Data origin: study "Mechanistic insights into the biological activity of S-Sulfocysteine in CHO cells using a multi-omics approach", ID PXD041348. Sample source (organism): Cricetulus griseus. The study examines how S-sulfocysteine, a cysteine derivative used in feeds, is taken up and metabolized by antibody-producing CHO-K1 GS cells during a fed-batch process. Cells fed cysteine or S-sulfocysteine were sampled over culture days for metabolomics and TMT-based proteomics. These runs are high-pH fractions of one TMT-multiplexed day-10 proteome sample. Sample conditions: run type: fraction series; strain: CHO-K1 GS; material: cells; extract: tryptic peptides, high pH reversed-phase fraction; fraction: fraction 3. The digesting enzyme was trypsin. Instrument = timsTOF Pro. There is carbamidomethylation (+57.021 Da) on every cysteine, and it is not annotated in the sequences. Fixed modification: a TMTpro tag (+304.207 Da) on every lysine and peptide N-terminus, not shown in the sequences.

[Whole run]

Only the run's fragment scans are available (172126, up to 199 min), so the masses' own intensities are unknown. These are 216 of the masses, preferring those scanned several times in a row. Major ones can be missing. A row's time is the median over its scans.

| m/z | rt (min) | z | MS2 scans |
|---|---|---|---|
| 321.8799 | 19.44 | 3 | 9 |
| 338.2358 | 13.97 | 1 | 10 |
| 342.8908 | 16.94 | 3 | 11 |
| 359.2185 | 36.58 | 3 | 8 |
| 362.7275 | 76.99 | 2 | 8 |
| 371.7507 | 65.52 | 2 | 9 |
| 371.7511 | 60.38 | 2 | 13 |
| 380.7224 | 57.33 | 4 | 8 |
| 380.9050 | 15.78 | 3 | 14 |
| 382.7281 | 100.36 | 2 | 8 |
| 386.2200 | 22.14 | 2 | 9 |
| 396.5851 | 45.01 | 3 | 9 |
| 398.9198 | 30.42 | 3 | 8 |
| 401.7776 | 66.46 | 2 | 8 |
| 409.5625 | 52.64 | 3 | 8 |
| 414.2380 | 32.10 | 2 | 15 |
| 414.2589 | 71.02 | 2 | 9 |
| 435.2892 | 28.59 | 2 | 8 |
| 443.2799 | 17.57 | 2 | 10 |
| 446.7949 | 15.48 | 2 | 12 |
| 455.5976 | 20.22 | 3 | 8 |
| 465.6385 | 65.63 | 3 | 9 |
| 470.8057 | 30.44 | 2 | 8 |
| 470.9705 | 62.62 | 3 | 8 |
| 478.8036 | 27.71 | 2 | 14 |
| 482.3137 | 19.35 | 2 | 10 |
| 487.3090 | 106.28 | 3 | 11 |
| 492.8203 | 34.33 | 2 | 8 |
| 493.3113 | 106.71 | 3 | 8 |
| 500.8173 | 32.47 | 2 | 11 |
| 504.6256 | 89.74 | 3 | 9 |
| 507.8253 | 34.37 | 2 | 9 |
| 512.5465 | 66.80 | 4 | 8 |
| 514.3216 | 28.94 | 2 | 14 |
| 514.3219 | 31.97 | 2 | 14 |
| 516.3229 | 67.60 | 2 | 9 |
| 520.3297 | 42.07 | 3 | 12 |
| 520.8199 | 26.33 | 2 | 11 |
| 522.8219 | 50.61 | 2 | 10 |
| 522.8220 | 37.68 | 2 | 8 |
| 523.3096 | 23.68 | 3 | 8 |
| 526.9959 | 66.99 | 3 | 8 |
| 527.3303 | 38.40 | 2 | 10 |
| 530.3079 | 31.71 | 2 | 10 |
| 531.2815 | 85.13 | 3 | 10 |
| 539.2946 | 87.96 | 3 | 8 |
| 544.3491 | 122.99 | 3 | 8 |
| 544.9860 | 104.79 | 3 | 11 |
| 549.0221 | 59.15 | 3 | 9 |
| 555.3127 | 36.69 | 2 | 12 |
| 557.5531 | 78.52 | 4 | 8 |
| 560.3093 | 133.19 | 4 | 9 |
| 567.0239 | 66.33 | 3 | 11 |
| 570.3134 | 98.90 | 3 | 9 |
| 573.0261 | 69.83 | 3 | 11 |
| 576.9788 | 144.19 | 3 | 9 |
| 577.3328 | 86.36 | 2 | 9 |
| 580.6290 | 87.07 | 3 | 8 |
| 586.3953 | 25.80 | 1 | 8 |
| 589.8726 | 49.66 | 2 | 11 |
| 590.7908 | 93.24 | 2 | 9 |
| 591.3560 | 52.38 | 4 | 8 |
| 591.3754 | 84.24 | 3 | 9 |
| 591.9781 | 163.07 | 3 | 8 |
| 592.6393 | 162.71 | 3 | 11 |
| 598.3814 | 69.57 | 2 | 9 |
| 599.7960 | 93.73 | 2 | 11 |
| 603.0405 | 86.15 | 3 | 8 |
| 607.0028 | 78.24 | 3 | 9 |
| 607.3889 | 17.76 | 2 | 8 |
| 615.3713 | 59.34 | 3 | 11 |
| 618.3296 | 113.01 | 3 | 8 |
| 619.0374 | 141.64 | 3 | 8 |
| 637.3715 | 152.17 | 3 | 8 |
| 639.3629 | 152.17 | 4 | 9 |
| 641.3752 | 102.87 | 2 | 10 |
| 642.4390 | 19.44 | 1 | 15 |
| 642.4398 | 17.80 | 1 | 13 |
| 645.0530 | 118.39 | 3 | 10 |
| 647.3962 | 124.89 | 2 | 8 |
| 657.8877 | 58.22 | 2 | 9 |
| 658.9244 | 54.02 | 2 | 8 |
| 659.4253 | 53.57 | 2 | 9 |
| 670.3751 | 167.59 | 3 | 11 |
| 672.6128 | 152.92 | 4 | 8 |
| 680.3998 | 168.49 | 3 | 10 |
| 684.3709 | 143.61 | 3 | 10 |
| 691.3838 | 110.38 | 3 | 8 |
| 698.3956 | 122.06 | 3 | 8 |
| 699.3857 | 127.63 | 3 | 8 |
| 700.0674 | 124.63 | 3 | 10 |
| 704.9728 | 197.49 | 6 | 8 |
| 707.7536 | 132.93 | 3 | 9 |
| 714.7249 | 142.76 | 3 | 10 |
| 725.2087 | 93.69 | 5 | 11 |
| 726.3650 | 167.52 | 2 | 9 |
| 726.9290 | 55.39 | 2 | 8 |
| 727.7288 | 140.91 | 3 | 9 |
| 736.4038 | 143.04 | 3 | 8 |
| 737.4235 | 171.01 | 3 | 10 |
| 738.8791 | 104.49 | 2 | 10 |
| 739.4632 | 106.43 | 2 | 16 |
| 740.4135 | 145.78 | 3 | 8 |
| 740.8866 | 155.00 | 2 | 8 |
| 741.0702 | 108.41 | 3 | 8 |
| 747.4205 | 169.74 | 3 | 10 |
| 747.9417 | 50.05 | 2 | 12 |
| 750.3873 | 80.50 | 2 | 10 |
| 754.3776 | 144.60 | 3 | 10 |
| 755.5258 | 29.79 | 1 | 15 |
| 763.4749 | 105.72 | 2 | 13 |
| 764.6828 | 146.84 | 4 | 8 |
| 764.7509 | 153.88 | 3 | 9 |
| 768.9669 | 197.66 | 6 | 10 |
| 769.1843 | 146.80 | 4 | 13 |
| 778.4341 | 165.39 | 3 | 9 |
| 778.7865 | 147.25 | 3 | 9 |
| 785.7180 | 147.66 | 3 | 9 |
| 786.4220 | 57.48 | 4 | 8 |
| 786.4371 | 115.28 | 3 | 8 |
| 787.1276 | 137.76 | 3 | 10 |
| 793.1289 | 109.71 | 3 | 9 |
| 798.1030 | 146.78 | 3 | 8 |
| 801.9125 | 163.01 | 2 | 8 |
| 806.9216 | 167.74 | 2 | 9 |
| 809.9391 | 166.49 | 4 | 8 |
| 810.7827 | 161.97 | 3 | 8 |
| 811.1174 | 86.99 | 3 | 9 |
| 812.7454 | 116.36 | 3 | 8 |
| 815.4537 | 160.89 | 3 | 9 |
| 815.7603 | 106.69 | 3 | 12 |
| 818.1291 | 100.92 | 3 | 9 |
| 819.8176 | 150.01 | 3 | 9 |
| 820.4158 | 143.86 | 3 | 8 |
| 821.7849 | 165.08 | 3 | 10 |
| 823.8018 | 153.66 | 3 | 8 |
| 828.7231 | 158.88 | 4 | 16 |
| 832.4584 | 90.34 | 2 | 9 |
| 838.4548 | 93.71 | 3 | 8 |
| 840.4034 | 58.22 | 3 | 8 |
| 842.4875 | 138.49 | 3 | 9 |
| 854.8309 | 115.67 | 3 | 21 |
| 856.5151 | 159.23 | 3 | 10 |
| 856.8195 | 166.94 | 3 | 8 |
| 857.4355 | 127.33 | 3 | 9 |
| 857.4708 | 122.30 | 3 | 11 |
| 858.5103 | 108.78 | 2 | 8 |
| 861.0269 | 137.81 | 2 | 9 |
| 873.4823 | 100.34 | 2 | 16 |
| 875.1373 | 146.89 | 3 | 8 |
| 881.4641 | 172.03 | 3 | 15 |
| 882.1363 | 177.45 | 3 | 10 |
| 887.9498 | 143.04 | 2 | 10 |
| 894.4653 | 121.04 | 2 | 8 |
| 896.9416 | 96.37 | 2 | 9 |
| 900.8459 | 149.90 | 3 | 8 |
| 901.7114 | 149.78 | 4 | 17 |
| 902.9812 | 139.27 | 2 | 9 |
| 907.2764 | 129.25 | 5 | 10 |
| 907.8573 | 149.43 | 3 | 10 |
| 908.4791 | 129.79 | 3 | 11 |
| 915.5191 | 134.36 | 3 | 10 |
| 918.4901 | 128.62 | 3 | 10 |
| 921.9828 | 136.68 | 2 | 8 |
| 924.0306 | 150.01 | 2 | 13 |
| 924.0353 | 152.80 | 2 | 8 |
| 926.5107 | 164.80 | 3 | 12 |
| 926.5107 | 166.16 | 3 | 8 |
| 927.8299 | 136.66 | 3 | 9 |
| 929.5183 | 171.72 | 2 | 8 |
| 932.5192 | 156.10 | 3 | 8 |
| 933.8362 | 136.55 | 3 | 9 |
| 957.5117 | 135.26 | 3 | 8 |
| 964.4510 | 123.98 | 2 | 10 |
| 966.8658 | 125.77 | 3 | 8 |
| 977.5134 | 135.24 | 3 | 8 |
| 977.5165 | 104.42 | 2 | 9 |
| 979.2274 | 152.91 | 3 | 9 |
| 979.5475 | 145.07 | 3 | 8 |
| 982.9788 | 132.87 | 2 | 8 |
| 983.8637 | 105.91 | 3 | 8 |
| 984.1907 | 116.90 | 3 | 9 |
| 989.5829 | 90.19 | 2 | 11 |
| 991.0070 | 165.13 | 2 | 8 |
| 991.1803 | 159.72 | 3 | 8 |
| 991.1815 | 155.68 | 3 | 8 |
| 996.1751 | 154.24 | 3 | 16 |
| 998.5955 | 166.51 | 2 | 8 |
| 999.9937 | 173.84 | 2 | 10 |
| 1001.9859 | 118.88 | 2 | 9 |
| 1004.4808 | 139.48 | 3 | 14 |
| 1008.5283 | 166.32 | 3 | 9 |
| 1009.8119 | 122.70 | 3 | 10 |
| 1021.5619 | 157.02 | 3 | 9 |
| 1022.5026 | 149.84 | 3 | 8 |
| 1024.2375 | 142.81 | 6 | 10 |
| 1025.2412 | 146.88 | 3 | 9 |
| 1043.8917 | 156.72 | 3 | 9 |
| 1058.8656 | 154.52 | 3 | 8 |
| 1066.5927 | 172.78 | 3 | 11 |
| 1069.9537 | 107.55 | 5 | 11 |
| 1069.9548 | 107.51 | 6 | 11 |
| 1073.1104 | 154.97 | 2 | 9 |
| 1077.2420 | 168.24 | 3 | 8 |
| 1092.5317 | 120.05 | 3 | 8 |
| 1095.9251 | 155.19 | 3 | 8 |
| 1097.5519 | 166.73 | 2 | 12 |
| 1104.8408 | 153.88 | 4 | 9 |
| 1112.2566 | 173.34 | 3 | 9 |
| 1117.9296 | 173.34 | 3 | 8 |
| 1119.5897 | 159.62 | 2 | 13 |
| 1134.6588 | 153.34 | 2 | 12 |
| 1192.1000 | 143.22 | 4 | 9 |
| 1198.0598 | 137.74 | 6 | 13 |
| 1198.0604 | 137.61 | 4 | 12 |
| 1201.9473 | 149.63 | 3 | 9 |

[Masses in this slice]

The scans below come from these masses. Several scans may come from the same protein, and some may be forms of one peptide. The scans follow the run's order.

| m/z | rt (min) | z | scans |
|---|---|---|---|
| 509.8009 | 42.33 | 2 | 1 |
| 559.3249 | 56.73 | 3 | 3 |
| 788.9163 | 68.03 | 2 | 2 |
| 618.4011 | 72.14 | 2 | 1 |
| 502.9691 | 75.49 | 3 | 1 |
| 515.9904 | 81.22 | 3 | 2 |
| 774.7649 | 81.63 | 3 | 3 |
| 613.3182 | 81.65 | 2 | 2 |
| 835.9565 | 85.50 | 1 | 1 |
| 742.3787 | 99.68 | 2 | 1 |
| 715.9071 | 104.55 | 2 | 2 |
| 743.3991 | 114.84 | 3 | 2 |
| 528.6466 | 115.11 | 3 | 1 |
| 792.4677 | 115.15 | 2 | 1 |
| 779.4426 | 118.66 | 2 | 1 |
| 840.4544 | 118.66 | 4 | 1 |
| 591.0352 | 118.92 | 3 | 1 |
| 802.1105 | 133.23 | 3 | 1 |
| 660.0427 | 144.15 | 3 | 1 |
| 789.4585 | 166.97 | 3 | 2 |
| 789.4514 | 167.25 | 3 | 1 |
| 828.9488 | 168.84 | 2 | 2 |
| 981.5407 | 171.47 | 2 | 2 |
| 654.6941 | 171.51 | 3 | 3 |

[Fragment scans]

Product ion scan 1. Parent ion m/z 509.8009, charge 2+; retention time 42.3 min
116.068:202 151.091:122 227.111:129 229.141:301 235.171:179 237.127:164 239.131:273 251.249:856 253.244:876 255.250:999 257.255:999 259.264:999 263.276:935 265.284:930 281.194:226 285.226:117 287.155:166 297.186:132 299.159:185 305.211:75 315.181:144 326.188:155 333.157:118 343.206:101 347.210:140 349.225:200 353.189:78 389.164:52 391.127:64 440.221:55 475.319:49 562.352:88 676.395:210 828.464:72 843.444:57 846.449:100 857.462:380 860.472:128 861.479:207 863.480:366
Sequence: LGSNPAR
Match probability: 0.85
Source protein: Elongation factor G, mitochondrial (Gfm1, G3I518)
Fragment annotation: 343.206: y3 | 475.319: b2 | 562.352: b3 | 676.395: b4 | 326.188: y3-NH3 | 440.221: y4-NH3

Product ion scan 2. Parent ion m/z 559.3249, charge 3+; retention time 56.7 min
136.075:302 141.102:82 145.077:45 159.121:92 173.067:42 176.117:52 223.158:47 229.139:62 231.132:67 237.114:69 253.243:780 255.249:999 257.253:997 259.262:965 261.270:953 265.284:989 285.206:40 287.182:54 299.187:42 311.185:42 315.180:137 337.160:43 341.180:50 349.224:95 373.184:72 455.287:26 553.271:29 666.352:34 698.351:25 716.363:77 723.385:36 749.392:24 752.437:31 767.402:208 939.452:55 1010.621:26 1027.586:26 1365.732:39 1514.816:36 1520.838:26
Sequence: KGDTIYNTR
Match probability: 0.90
Source protein: Elongation factor G, mitochondrial (Gfm1, G3I518)
Fragment annotation: 553.271: y4 | 666.352: y5 | 767.402: y6 | 939.452: y8 | 455.287: b3++ | 1010.621: b4 | 373.184: y3-NH3 | 749.392: y6-H2O | 136.075: immonium Y

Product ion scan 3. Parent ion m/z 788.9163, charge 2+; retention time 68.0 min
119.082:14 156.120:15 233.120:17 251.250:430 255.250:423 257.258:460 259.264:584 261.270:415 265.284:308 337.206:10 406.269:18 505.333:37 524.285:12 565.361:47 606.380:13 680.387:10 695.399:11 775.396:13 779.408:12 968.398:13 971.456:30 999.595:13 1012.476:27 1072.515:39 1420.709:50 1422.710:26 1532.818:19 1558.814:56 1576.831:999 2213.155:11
Sequence: TVTCMDNK
Match probability: 0.90
Source protein: Sushi repeat-containing protein SRPX (I79_000564, G3GSF3)
Fragment annotation: 565.361: y2 | 680.387: y3 | 971.456: y5 | 1072.515: y6 | 406.269: b1 | 505.333: b2 | 606.380: b3 | 1012.476: b6 | 1576.831: p

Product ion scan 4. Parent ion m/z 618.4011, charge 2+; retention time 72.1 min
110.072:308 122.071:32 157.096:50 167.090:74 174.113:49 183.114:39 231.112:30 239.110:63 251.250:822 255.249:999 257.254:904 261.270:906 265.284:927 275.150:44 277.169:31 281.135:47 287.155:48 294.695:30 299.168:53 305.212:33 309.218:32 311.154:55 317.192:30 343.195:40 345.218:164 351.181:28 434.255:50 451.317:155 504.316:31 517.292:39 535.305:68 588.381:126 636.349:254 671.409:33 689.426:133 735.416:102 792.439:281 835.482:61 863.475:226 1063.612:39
Sequence: unidentified

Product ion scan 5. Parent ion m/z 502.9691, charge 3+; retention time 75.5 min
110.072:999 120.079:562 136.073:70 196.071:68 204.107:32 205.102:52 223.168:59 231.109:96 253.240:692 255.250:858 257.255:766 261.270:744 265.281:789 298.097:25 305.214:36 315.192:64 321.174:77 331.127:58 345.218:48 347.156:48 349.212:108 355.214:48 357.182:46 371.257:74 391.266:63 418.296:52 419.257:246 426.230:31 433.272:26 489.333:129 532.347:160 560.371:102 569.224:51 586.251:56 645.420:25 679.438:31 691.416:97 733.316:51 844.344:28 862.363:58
Sequence: IAAMHEVK
Match probability: 0.95
Source protein: Elongation factor G, mitochondrial (Gfm1, G3I518)
Fragment annotation: 679.438: y3 | 418.296: b1 | 489.333: b2 | 560.371: b3 | 691.416: b4 | 110.072: immonium H | 305.214: intact tag
Looks chimeric with: NLIEFCHNR [z=3] - 586.251: y4 | 645.420: b3 | 733.316: y5 | 862.363: y6

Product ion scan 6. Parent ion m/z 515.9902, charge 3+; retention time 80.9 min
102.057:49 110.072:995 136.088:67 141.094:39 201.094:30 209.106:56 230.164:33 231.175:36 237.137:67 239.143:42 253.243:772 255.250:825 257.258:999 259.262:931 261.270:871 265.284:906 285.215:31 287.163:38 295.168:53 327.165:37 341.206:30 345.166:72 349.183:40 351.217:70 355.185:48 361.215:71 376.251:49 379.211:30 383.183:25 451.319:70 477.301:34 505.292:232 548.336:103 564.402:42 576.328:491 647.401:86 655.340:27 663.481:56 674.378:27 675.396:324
Sequence: AEAVHAVLK
Match probability: 0.99
Source protein: 15-oxoprostaglandin 13-reductase (Ptgr3, A0A8C2N5X5)
Fragment annotation: 451.319: y1 | 564.402: y2 | 376.251: b1 | 505.292: b2 | 576.328: b3 | 675.396: b4 | 477.301: a2 | 647.401: a4 | 379.211: internal AVHA | 110.072: immonium H

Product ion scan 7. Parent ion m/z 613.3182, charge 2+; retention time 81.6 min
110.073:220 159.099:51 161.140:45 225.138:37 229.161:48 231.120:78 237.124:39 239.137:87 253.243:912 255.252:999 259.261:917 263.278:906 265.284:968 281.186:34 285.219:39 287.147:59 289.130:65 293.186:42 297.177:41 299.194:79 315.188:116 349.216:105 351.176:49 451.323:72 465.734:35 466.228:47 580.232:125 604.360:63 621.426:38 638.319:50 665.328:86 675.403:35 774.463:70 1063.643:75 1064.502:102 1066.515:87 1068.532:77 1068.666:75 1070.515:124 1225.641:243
Sequence: IIDGMCGR
Match probability: 0.60
Source protein: Atrial natriuretic peptide-converting enzyme (I79_015512, G3HWZ6), if the peptide is right
Fragment annotation: 580.232: y5 | 1225.641: p

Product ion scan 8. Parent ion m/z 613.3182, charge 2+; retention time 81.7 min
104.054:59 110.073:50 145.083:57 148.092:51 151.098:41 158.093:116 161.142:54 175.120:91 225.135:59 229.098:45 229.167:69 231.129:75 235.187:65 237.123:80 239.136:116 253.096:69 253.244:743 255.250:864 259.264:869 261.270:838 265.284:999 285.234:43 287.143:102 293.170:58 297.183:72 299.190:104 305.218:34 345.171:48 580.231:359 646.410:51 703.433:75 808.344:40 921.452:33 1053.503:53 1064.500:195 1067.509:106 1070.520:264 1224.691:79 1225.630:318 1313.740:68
Sequence: IIDGMCGR
Match probability: 0.90
Source protein: Atrial natriuretic peptide-converting enzyme (I79_015512, G3HWZ6)
Fragment annotation: 175.120: y1 | 580.231: y5 | 808.344: y7 | 646.410: b3 | 703.433: b4 | 158.093: y1-NH3 | 1225.630: p | 104.054: immonium M

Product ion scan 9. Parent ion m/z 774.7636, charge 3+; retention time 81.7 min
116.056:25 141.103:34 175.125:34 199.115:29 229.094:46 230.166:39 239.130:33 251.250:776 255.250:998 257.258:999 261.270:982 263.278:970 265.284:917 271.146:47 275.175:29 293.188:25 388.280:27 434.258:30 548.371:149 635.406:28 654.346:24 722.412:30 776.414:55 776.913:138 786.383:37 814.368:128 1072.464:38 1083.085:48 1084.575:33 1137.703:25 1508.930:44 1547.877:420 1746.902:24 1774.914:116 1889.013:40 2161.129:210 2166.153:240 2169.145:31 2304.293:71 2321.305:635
Sequence: EYGCPCITGKPK
Match probability: 0.90
Source protein: Elongation factor G, mitochondrial (Gfm1, G3I518)
Fragment annotation: 548.371: y2 | 1508.930: y8 | 1889.013: y11 | 434.258: b1 | 654.346: b3 | 814.368: b4 | 1774.914: b10 | 786.383: a4

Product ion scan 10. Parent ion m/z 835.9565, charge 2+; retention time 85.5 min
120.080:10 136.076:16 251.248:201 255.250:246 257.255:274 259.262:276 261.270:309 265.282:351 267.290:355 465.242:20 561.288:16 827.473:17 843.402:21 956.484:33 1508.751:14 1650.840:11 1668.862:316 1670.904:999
Sequence: CGTYGIYTK
Match probability: 0.90
Source protein: Complement C1s subcomponent (C1s, A0A8C2MNJ1)
Fragment annotation: 465.242: b1 | 843.402: b5 | 956.484: b6 | 1670.904: p | 136.076: immonium Y

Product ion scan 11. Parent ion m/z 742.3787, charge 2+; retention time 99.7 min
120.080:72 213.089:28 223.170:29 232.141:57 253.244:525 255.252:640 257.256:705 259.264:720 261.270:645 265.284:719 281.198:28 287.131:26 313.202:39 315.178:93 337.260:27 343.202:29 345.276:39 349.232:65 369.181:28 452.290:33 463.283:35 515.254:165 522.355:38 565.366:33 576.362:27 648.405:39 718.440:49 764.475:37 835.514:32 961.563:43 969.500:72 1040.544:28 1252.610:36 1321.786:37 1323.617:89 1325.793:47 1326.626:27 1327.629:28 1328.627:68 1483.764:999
Sequence: FLMGTDAPDGR
Match probability: 0.90
Source protein: T-complex protein 1 subunit zeta (H671_4g12862, A0A061I221)
Fragment annotation: 232.141: y2 | 515.254: y5 | 452.290: b1 | 565.366: b2 | 969.500: b6 | 1040.544: b7 | 1252.610: b9 | 120.080: immonium F

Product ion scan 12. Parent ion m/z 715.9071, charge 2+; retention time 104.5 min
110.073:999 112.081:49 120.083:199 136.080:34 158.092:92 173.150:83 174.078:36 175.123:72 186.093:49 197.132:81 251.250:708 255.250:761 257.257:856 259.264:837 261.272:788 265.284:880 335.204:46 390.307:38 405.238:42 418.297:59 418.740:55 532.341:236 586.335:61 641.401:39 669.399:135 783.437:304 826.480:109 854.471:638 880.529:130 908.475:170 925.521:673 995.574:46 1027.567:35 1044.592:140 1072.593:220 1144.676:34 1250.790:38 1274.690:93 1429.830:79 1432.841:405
Sequence: LNHNAAFVQI
Match probability: 0.99
Source protein: Elongation factor G, mitochondrial (Gfm1, G3I518)
Fragment annotation: 418.297: b1 | 532.341: b2 | 669.399: b3 | 783.437: b4 | 854.471: b5 | 925.521: b6 | 1072.593: b7 | 586.335: b8++ | 418.740: b5-H2O++ | 908.475: b6-NH3 | 390.307: a1 | 641.401: a3 | 826.480: a5 | 1044.592: a7 | 110.073: immonium H | 120.083: immonium F

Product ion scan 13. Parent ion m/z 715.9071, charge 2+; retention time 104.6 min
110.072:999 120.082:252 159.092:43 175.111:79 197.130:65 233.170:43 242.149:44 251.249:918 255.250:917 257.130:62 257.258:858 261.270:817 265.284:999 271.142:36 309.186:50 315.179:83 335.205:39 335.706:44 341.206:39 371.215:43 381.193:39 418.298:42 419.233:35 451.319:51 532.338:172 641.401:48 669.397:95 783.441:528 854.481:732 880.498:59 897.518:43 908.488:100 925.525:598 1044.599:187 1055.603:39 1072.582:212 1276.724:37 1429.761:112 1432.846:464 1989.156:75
Same precursor as scan 12 and at about the same time. Shared peaks include that scan's b1, b2, b3, b4, b5, b6 and b7.
Sequence: LNHNAAFVQI
Match probability: 0.99
Source protein: Elongation factor G, mitochondrial (Gfm1, G3I518)
Fragment annotation: 418.298: b1 | 532.338: b2 | 669.397: b3 | 783.441: b4 | 854.481: b5 | 925.525: b6 | 1072.582: b7 | 242.149: y2-H2O | 419.233: b5-NH3++ | 908.488: b6-NH3 | 641.401: a3 | 897.518: a6 | 110.072: immonium H | 120.082: immonium F

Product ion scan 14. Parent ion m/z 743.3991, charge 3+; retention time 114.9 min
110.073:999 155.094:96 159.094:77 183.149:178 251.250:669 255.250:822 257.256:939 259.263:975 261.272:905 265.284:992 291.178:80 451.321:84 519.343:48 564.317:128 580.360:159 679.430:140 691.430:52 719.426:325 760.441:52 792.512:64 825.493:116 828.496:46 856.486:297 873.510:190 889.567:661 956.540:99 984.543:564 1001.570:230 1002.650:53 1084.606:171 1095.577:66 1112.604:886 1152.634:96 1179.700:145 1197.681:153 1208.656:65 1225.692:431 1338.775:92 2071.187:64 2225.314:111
Sequence: CVPVCGVPTEPIALQQR
Match probability: 0.90
Source protein: Complement C1s subcomponent (C1s, A0A8C2MNJ1)
Fragment annotation: 825.493: y7 | 1152.634: y10 | 564.317: b2 | 760.441: b4
Looks chimeric with: TLAEHQQLIPLVEK [z=3] - 451.321: y1 | 519.343: b2 | 580.360: y2 | 679.430: y3 | 719.426: b4 | 792.512: y4 | 856.486: b5 | 889.567: y5 | 984.543: b6 | 1002.650: y6 | 1112.604: b7 | 1225.692: b8 | 1338.775: b9

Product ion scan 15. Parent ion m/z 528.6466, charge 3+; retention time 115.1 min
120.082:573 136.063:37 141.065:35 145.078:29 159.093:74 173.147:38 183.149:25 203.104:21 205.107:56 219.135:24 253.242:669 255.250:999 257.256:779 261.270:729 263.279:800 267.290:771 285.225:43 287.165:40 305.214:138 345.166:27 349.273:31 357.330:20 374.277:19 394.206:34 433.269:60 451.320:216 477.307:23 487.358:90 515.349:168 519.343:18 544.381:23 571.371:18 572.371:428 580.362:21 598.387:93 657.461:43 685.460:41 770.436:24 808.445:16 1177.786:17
Sequence: PIGLEGDFK
Match probability: 0.99
Source protein: Elongation factor G, mitochondrial (Gfm1, G3I518)
Fragment annotation: 451.320: y1 | 598.387: y2 | 770.436: y4 | 515.349: b2 | 572.371: b3 | 685.460: b4 | 487.358: a2 | 544.381: a3 | 657.461: a4 | 120.082: immonium F | 305.214: intact tag

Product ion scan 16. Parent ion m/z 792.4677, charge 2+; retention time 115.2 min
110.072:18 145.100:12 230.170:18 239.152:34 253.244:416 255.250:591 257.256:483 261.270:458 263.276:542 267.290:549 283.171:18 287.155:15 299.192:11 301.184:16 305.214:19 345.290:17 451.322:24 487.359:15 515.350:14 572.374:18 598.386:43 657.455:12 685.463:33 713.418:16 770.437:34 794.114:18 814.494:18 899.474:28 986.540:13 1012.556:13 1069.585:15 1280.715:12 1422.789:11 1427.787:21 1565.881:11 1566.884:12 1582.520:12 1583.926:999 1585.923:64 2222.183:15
The same neutral mass as scan 15, at another charge and at about the same time. Shared peaks include scan 15's b2, b3, b4, y1, y2 and y4.
Sequence: PIGLEGDFK
Match probability: 0.90
Source protein: Elongation factor G, mitochondrial (Gfm1, G3I518)
Fragment annotation: 451.322: y1 | 598.386: y2 | 713.418: y3 | 770.437: y4 | 899.474: y5 | 1012.556: y6 | 1069.585: y7 | 515.350: b2 | 572.374: b3 | 685.463: b4 | 814.494: b5 | 986.540: b7 | 487.359: a2 | 1583.926: p | 305.214: intact tag

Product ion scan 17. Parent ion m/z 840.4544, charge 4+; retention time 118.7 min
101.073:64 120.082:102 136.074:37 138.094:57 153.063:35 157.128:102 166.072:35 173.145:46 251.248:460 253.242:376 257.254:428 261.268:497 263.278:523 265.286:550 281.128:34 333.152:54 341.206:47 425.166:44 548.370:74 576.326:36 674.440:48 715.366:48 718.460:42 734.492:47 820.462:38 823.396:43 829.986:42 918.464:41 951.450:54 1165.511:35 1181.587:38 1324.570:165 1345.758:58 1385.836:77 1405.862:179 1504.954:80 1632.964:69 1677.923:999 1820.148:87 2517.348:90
Sequence: GVDSCQGDSGGAFALQVPNVKDPK
Match probability: 0.90
Source protein: Complement C1s subcomponent (C1s, A0A8C2MNJ1)
Fragment annotation: 548.370: y2 | 1405.862: y7 | 1504.954: y8 | 1632.964: y9 | 576.326: b3 | 823.396: b5 | 951.450: b6 | 1324.570: b11 | 120.082: immonium F

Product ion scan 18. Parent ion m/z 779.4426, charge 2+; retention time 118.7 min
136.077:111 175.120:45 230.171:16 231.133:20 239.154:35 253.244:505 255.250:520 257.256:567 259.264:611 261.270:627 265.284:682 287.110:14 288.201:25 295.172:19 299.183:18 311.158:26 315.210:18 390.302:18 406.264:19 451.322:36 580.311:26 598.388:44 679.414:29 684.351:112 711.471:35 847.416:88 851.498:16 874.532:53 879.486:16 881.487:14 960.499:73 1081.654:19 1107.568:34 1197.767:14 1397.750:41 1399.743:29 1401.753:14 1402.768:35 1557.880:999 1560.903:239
Sequence: TYDYLFK
Match probability: 0.90
Source protein: Ras-related protein Rab-1 (H671_1g1639, A0A061ILF9)
Fragment annotation: 451.322: y1 | 598.388: y2 | 711.471: y3 | 874.532: y4 | 406.264: b1 | 684.351: b3 | 847.416: b4 | 960.499: b5 | 1107.568: b6 | 1557.880: p | 136.077: immonium Y

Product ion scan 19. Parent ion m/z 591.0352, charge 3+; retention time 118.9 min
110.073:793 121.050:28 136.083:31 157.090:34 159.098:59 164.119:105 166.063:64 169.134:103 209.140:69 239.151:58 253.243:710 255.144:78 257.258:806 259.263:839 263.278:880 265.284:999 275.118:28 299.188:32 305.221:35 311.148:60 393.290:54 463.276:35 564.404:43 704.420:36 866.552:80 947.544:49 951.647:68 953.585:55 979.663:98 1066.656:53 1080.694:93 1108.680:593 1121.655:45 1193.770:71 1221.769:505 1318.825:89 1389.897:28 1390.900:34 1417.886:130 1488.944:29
Sequence: EKLELPVVHV
Match probability: 0.98
Source protein: T-complex protein 1 subunit zeta (H671_4g12862, A0A061I221)
Fragment annotation: 255.144: y2 | 866.552: b2 | 1108.680: b4 | 1221.769: b5 | 1318.825: b6 | 1417.886: b7 | 951.647: a3 | 1193.770: a5 | 1389.897: a7 | 110.073: immonium H | 1390.900: a7 iso1

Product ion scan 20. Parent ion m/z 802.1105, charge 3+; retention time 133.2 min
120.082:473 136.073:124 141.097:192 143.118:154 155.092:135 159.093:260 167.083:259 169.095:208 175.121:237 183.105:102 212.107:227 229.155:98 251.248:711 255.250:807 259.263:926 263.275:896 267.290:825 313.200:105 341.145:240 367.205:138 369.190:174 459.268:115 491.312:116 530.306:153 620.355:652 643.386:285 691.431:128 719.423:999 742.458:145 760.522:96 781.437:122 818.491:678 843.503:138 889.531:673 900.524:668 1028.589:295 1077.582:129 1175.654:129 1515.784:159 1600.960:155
Sequence: SVEVVAPNEFQGTVIAGINR
Match probability: 0.99
Source protein: Elongation factor G, mitochondrial (Gfm1, G3I518)
Fragment annotation: 175.121: y1 | 459.268: y4 | 530.306: y5 | 643.386: y6 | 742.458: y7 | 843.503: y8 | 900.524: y9 | 1028.589: y10 | 1175.654: y11 | 1515.784: y14 | 491.312: b2 | 620.355: b3 | 719.423: b4 | 818.491: b5 | 889.531: b6 | 691.431: a4 | 169.095: internal AP | 341.145: internal PNE | 120.082: immonium F

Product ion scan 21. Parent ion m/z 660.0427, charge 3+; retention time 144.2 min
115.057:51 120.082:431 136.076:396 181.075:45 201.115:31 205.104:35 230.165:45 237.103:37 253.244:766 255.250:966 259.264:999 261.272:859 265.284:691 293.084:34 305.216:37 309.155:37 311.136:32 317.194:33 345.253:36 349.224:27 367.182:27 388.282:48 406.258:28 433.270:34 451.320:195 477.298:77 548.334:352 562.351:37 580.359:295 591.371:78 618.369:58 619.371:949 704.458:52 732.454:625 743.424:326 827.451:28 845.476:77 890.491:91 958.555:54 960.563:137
Sequence: TAAALLDQFYEK
Match probability: 0.99
Source protein: Sushi repeat-containing protein SRPX (I79_000564, G3GSF3)
Fragment annotation: 451.320: y1 | 580.359: y2 | 743.424: y3 | 890.491: y4 | 406.258: b1 | 477.298: b2 | 548.334: b3 | 619.371: b4 | 732.454: b5 | 960.563: b7 | 562.351: y2-H2O | 704.458: a5 | 311.136: internal FY | 120.082: immonium F | 136.076: immonium Y

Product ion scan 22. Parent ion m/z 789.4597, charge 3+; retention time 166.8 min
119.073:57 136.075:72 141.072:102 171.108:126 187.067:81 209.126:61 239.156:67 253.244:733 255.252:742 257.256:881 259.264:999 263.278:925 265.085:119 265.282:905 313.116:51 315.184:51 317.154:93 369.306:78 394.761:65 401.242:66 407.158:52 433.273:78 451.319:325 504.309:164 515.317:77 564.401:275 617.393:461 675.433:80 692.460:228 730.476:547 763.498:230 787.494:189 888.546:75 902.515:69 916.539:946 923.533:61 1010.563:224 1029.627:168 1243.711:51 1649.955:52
Sequence: QALLGEIVDISCAQLK
Match probability: 0.99
Source protein: Atrial natriuretic peptide-converting enzyme (I79_015512, G3HWZ6)
Fragment annotation: 451.319: y1 | 564.401: y2 | 692.460: y3 | 763.498: y4 | 923.533: y5 | 1010.563: y6 | 433.273: b1 | 504.309: b2 | 617.393: b3 | 730.476: b4 | 787.494: b5 | 916.539: b6 | 1029.627: b7 | 1243.711: b9 | 675.433: y3-NH3 | 888.546: a6

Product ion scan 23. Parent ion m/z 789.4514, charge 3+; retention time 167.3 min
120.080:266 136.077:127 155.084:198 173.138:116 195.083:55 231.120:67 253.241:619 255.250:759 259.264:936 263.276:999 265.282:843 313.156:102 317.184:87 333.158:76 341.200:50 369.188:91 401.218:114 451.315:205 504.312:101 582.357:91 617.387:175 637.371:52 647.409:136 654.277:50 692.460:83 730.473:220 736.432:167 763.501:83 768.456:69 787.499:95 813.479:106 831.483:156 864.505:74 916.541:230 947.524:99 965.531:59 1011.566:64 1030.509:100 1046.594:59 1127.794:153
The same precursor as scan 22 and at about the same time. Shared peaks include scan 22's b2, b3, b4, b5, b6, y1, y3 and y4.
Sequence: QALLGEIVDISCAQLK
Match probability: 0.90
Source protein: Atrial natriuretic peptide-converting enzyme (I79_015512, G3HWZ6)
Fragment annotation: 451.315: y1 | 692.460: y3 | 763.501: y4 | 504.312: b2 | 617.387: b3 | 730.473: b4 | 787.499: b5 | 916.541: b6

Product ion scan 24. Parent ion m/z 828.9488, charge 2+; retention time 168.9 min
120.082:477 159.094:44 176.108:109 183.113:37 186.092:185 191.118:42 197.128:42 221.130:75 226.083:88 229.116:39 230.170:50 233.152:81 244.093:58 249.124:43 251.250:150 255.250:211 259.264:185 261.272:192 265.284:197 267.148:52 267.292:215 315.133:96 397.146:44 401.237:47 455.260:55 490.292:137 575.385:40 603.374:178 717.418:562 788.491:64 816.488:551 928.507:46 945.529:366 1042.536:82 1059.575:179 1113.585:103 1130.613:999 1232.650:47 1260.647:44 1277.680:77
Sequence: ANINVENAFFTL
Match probability: 0.99
Source protein: Ras-related protein Rab-1 (H671_1g1639, A0A061ILF9)
Fragment annotation: 233.152: y2 | 490.292: b2 | 603.374: b3 | 717.418: b4 | 816.488: b5 | 945.529: b6 | 1059.575: b7 | 1130.613: b8 | 1277.680: b9 | 928.507: b6-NH3 | 1042.536: b7-NH3 | 1113.585: b8-NH3 | 1260.647: b9-NH3 | 575.385: a3 | 788.491: a5 | 221.130: internal FT-CO | 226.083: internal EN-H2O | 229.116: internal VE | 244.093: internal EN | 249.124: internal FT | 120.082: immonium F

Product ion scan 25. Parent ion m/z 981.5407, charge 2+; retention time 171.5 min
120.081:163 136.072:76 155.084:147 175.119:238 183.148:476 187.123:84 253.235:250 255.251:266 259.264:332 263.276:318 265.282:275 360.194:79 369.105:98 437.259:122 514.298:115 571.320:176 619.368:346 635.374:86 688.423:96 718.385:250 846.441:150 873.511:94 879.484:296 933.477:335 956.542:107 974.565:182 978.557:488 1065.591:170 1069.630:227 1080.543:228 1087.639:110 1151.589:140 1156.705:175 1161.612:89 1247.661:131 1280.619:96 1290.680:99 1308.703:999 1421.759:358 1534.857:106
Sequence: QALANATLCIIEPIM
Match probability: 0.85
Source protein: Elongation factor G, mitochondrial (Gfm1, G3I518)
Fragment annotation: 360.194: y3 | 688.423: b4 | 873.511: b6 | 974.565: b7 | 1087.639: b8 | 1247.661: b9 | 956.542: b7-H2O | 1069.630: b8-H2O

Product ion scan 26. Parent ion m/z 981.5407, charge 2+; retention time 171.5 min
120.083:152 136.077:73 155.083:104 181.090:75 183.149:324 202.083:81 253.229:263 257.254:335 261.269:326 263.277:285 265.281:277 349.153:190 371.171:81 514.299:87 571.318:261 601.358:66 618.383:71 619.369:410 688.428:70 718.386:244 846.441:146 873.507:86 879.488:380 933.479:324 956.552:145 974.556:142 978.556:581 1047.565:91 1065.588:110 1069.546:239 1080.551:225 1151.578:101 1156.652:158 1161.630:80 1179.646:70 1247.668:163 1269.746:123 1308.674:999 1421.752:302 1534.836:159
Same precursor as scan 25 and at about the same time. Recurring here: that scan's b4, b6, b7 and b9.
Sequence: QALANATLCIIEPIM
Match probability: 0.50
Source protein: Elongation factor G, mitochondrial (Gfm1, G3I518), if the peptide is right
Fragment annotation: 688.428: b4 | 873.507: b6 | 974.556: b7 | 1247.668: b9 | 956.552: b7-H2O

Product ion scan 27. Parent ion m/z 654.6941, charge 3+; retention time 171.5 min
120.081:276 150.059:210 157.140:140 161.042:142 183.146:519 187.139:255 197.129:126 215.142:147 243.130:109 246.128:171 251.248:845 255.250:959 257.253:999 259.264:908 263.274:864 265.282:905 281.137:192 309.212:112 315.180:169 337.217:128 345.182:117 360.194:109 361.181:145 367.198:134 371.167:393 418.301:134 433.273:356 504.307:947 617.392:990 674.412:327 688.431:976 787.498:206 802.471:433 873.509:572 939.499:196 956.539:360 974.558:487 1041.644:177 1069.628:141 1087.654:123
Same neutral mass as scan 25, in a different charge state and at about the same time. The peaks in common include scan 25's b4, b6, b7 and y3.
Sequence: QALANATLCIIEPIM
Match probability: 0.99
Source protein: Elongation factor G, mitochondrial (Gfm1, G3I518)
Fragment annotation: 150.059: y1 | 360.194: y3 | 433.273: b1 | 504.307: b2 | 617.392: b3 | 688.431: b4 | 802.471: b5 | 873.509: b6 | 974.558: b7 | 956.539: b7-H2O | 1069.628: b8-H2O

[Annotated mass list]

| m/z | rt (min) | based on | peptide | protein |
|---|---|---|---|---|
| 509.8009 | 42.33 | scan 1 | LGSNPAR | Gfm1 |
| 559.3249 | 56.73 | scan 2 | KGDTIYNTR | Gfm1 |
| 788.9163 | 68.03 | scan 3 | TVTCMDNK | Sushi repeat-containing protein SRPX (G3GSF3) |
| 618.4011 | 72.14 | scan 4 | unassigned | - |
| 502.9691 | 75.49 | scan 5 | IAAMHEVK | Gfm1 |
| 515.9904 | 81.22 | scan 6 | AEAVHAVLK | Ptgr3 |
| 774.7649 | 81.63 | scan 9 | EYGCPCITGKPK | Gfm1 |
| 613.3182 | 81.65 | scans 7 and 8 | IIDGMCGR | Atrial natriuretic peptide-converting enzyme (G3HWZ6) |
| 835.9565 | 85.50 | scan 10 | CGTYGIYTK | C1s |
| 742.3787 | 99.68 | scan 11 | FLMGTDAPDGR | T-complex protein 1 subunit zeta (A0A061I221) |
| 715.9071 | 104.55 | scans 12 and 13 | LNHNAAFVQI | Gfm1 |
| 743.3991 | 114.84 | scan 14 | CVPVCGVPTEPIALQQR | C1s |
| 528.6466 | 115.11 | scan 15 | PIGLEGDFK | Gfm1 |
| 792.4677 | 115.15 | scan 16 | PIGLEGDFK | Gfm1 |
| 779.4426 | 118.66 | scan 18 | TYDYLFK | Ras-related protein Rab-1 (A0A061ILF9) |
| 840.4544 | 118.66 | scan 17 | GVDSCQGDSGGAFALQVPNVKDPK | C1s |
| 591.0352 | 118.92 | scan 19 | EKLELPVVHV | T-complex protein 1 subunit zeta (A0A061I221) |
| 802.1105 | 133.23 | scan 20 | SVEVVAPNEFQGTVIAGINR | Gfm1 |
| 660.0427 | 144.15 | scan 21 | TAAALLDQFYEK | Sushi repeat-containing protein SRPX (G3GSF3) |
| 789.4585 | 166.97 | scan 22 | QALLGEIVDISCAQLK | Atrial natriuretic peptide-converting enzyme (G3HWZ6) |
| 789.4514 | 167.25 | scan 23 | QALLGEIVDISCAQLK | Atrial natriuretic peptide-converting enzyme (G3HWZ6) |
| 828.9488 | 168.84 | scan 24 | ANINVENAFFTL | Ras-related protein Rab-1 (A0A061ILF9) |
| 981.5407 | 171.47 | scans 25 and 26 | QALANATLCIIEPIM | Gfm1 |
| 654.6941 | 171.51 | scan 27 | QALANATLCIIEPIM | Gfm1 |

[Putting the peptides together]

- Scans 1, 2, 5, 9, 12, 13, 15, 16, 20, 25 and 27: 8 peptides of Elongation factor G, mitochondrial (Gfm1, G3I518). These scans cover residues 74-81, 180-186, 195-213, 380-388, 511-522 and 636-670 of its 751 residues. Scan 26 may belong here too.
- Scans 3 and 21: 2 peptides of Sushi repeat-containing protein SRPX (I79_000564, G3GSF3). These scans cover residues 34-41 and 204-215 of its 340 residues.
- Scans 8, 22 and 23: 2 peptides of Atrial natriuretic peptide-converting enzyme (I79_015512, G3HWZ6). These scans cover residues 479-486 and 555-570 of its 632 residues. Scan 7 may belong here too.
- Scans 10, 14 and 17: 3 peptides of Complement C1s subcomponent (C1s, A0A8C2MNJ1). These scans cover residues 430-446, 632-655 and 668-676 of its 697 residues.
- Scans 11 and 19: 2 peptides of T-complex protein 1 subunit zeta (H671_4g12862, A0A061I221). These scans cover residues 340-350 and 440-449 of its 480 residues.
- Scans 18 and 24: 2 peptides of Ras-related protein Rab-1 (H671_1g1639, A0A061ILF9). These scans cover residues 4-10 and 183-194 of its 584 residues.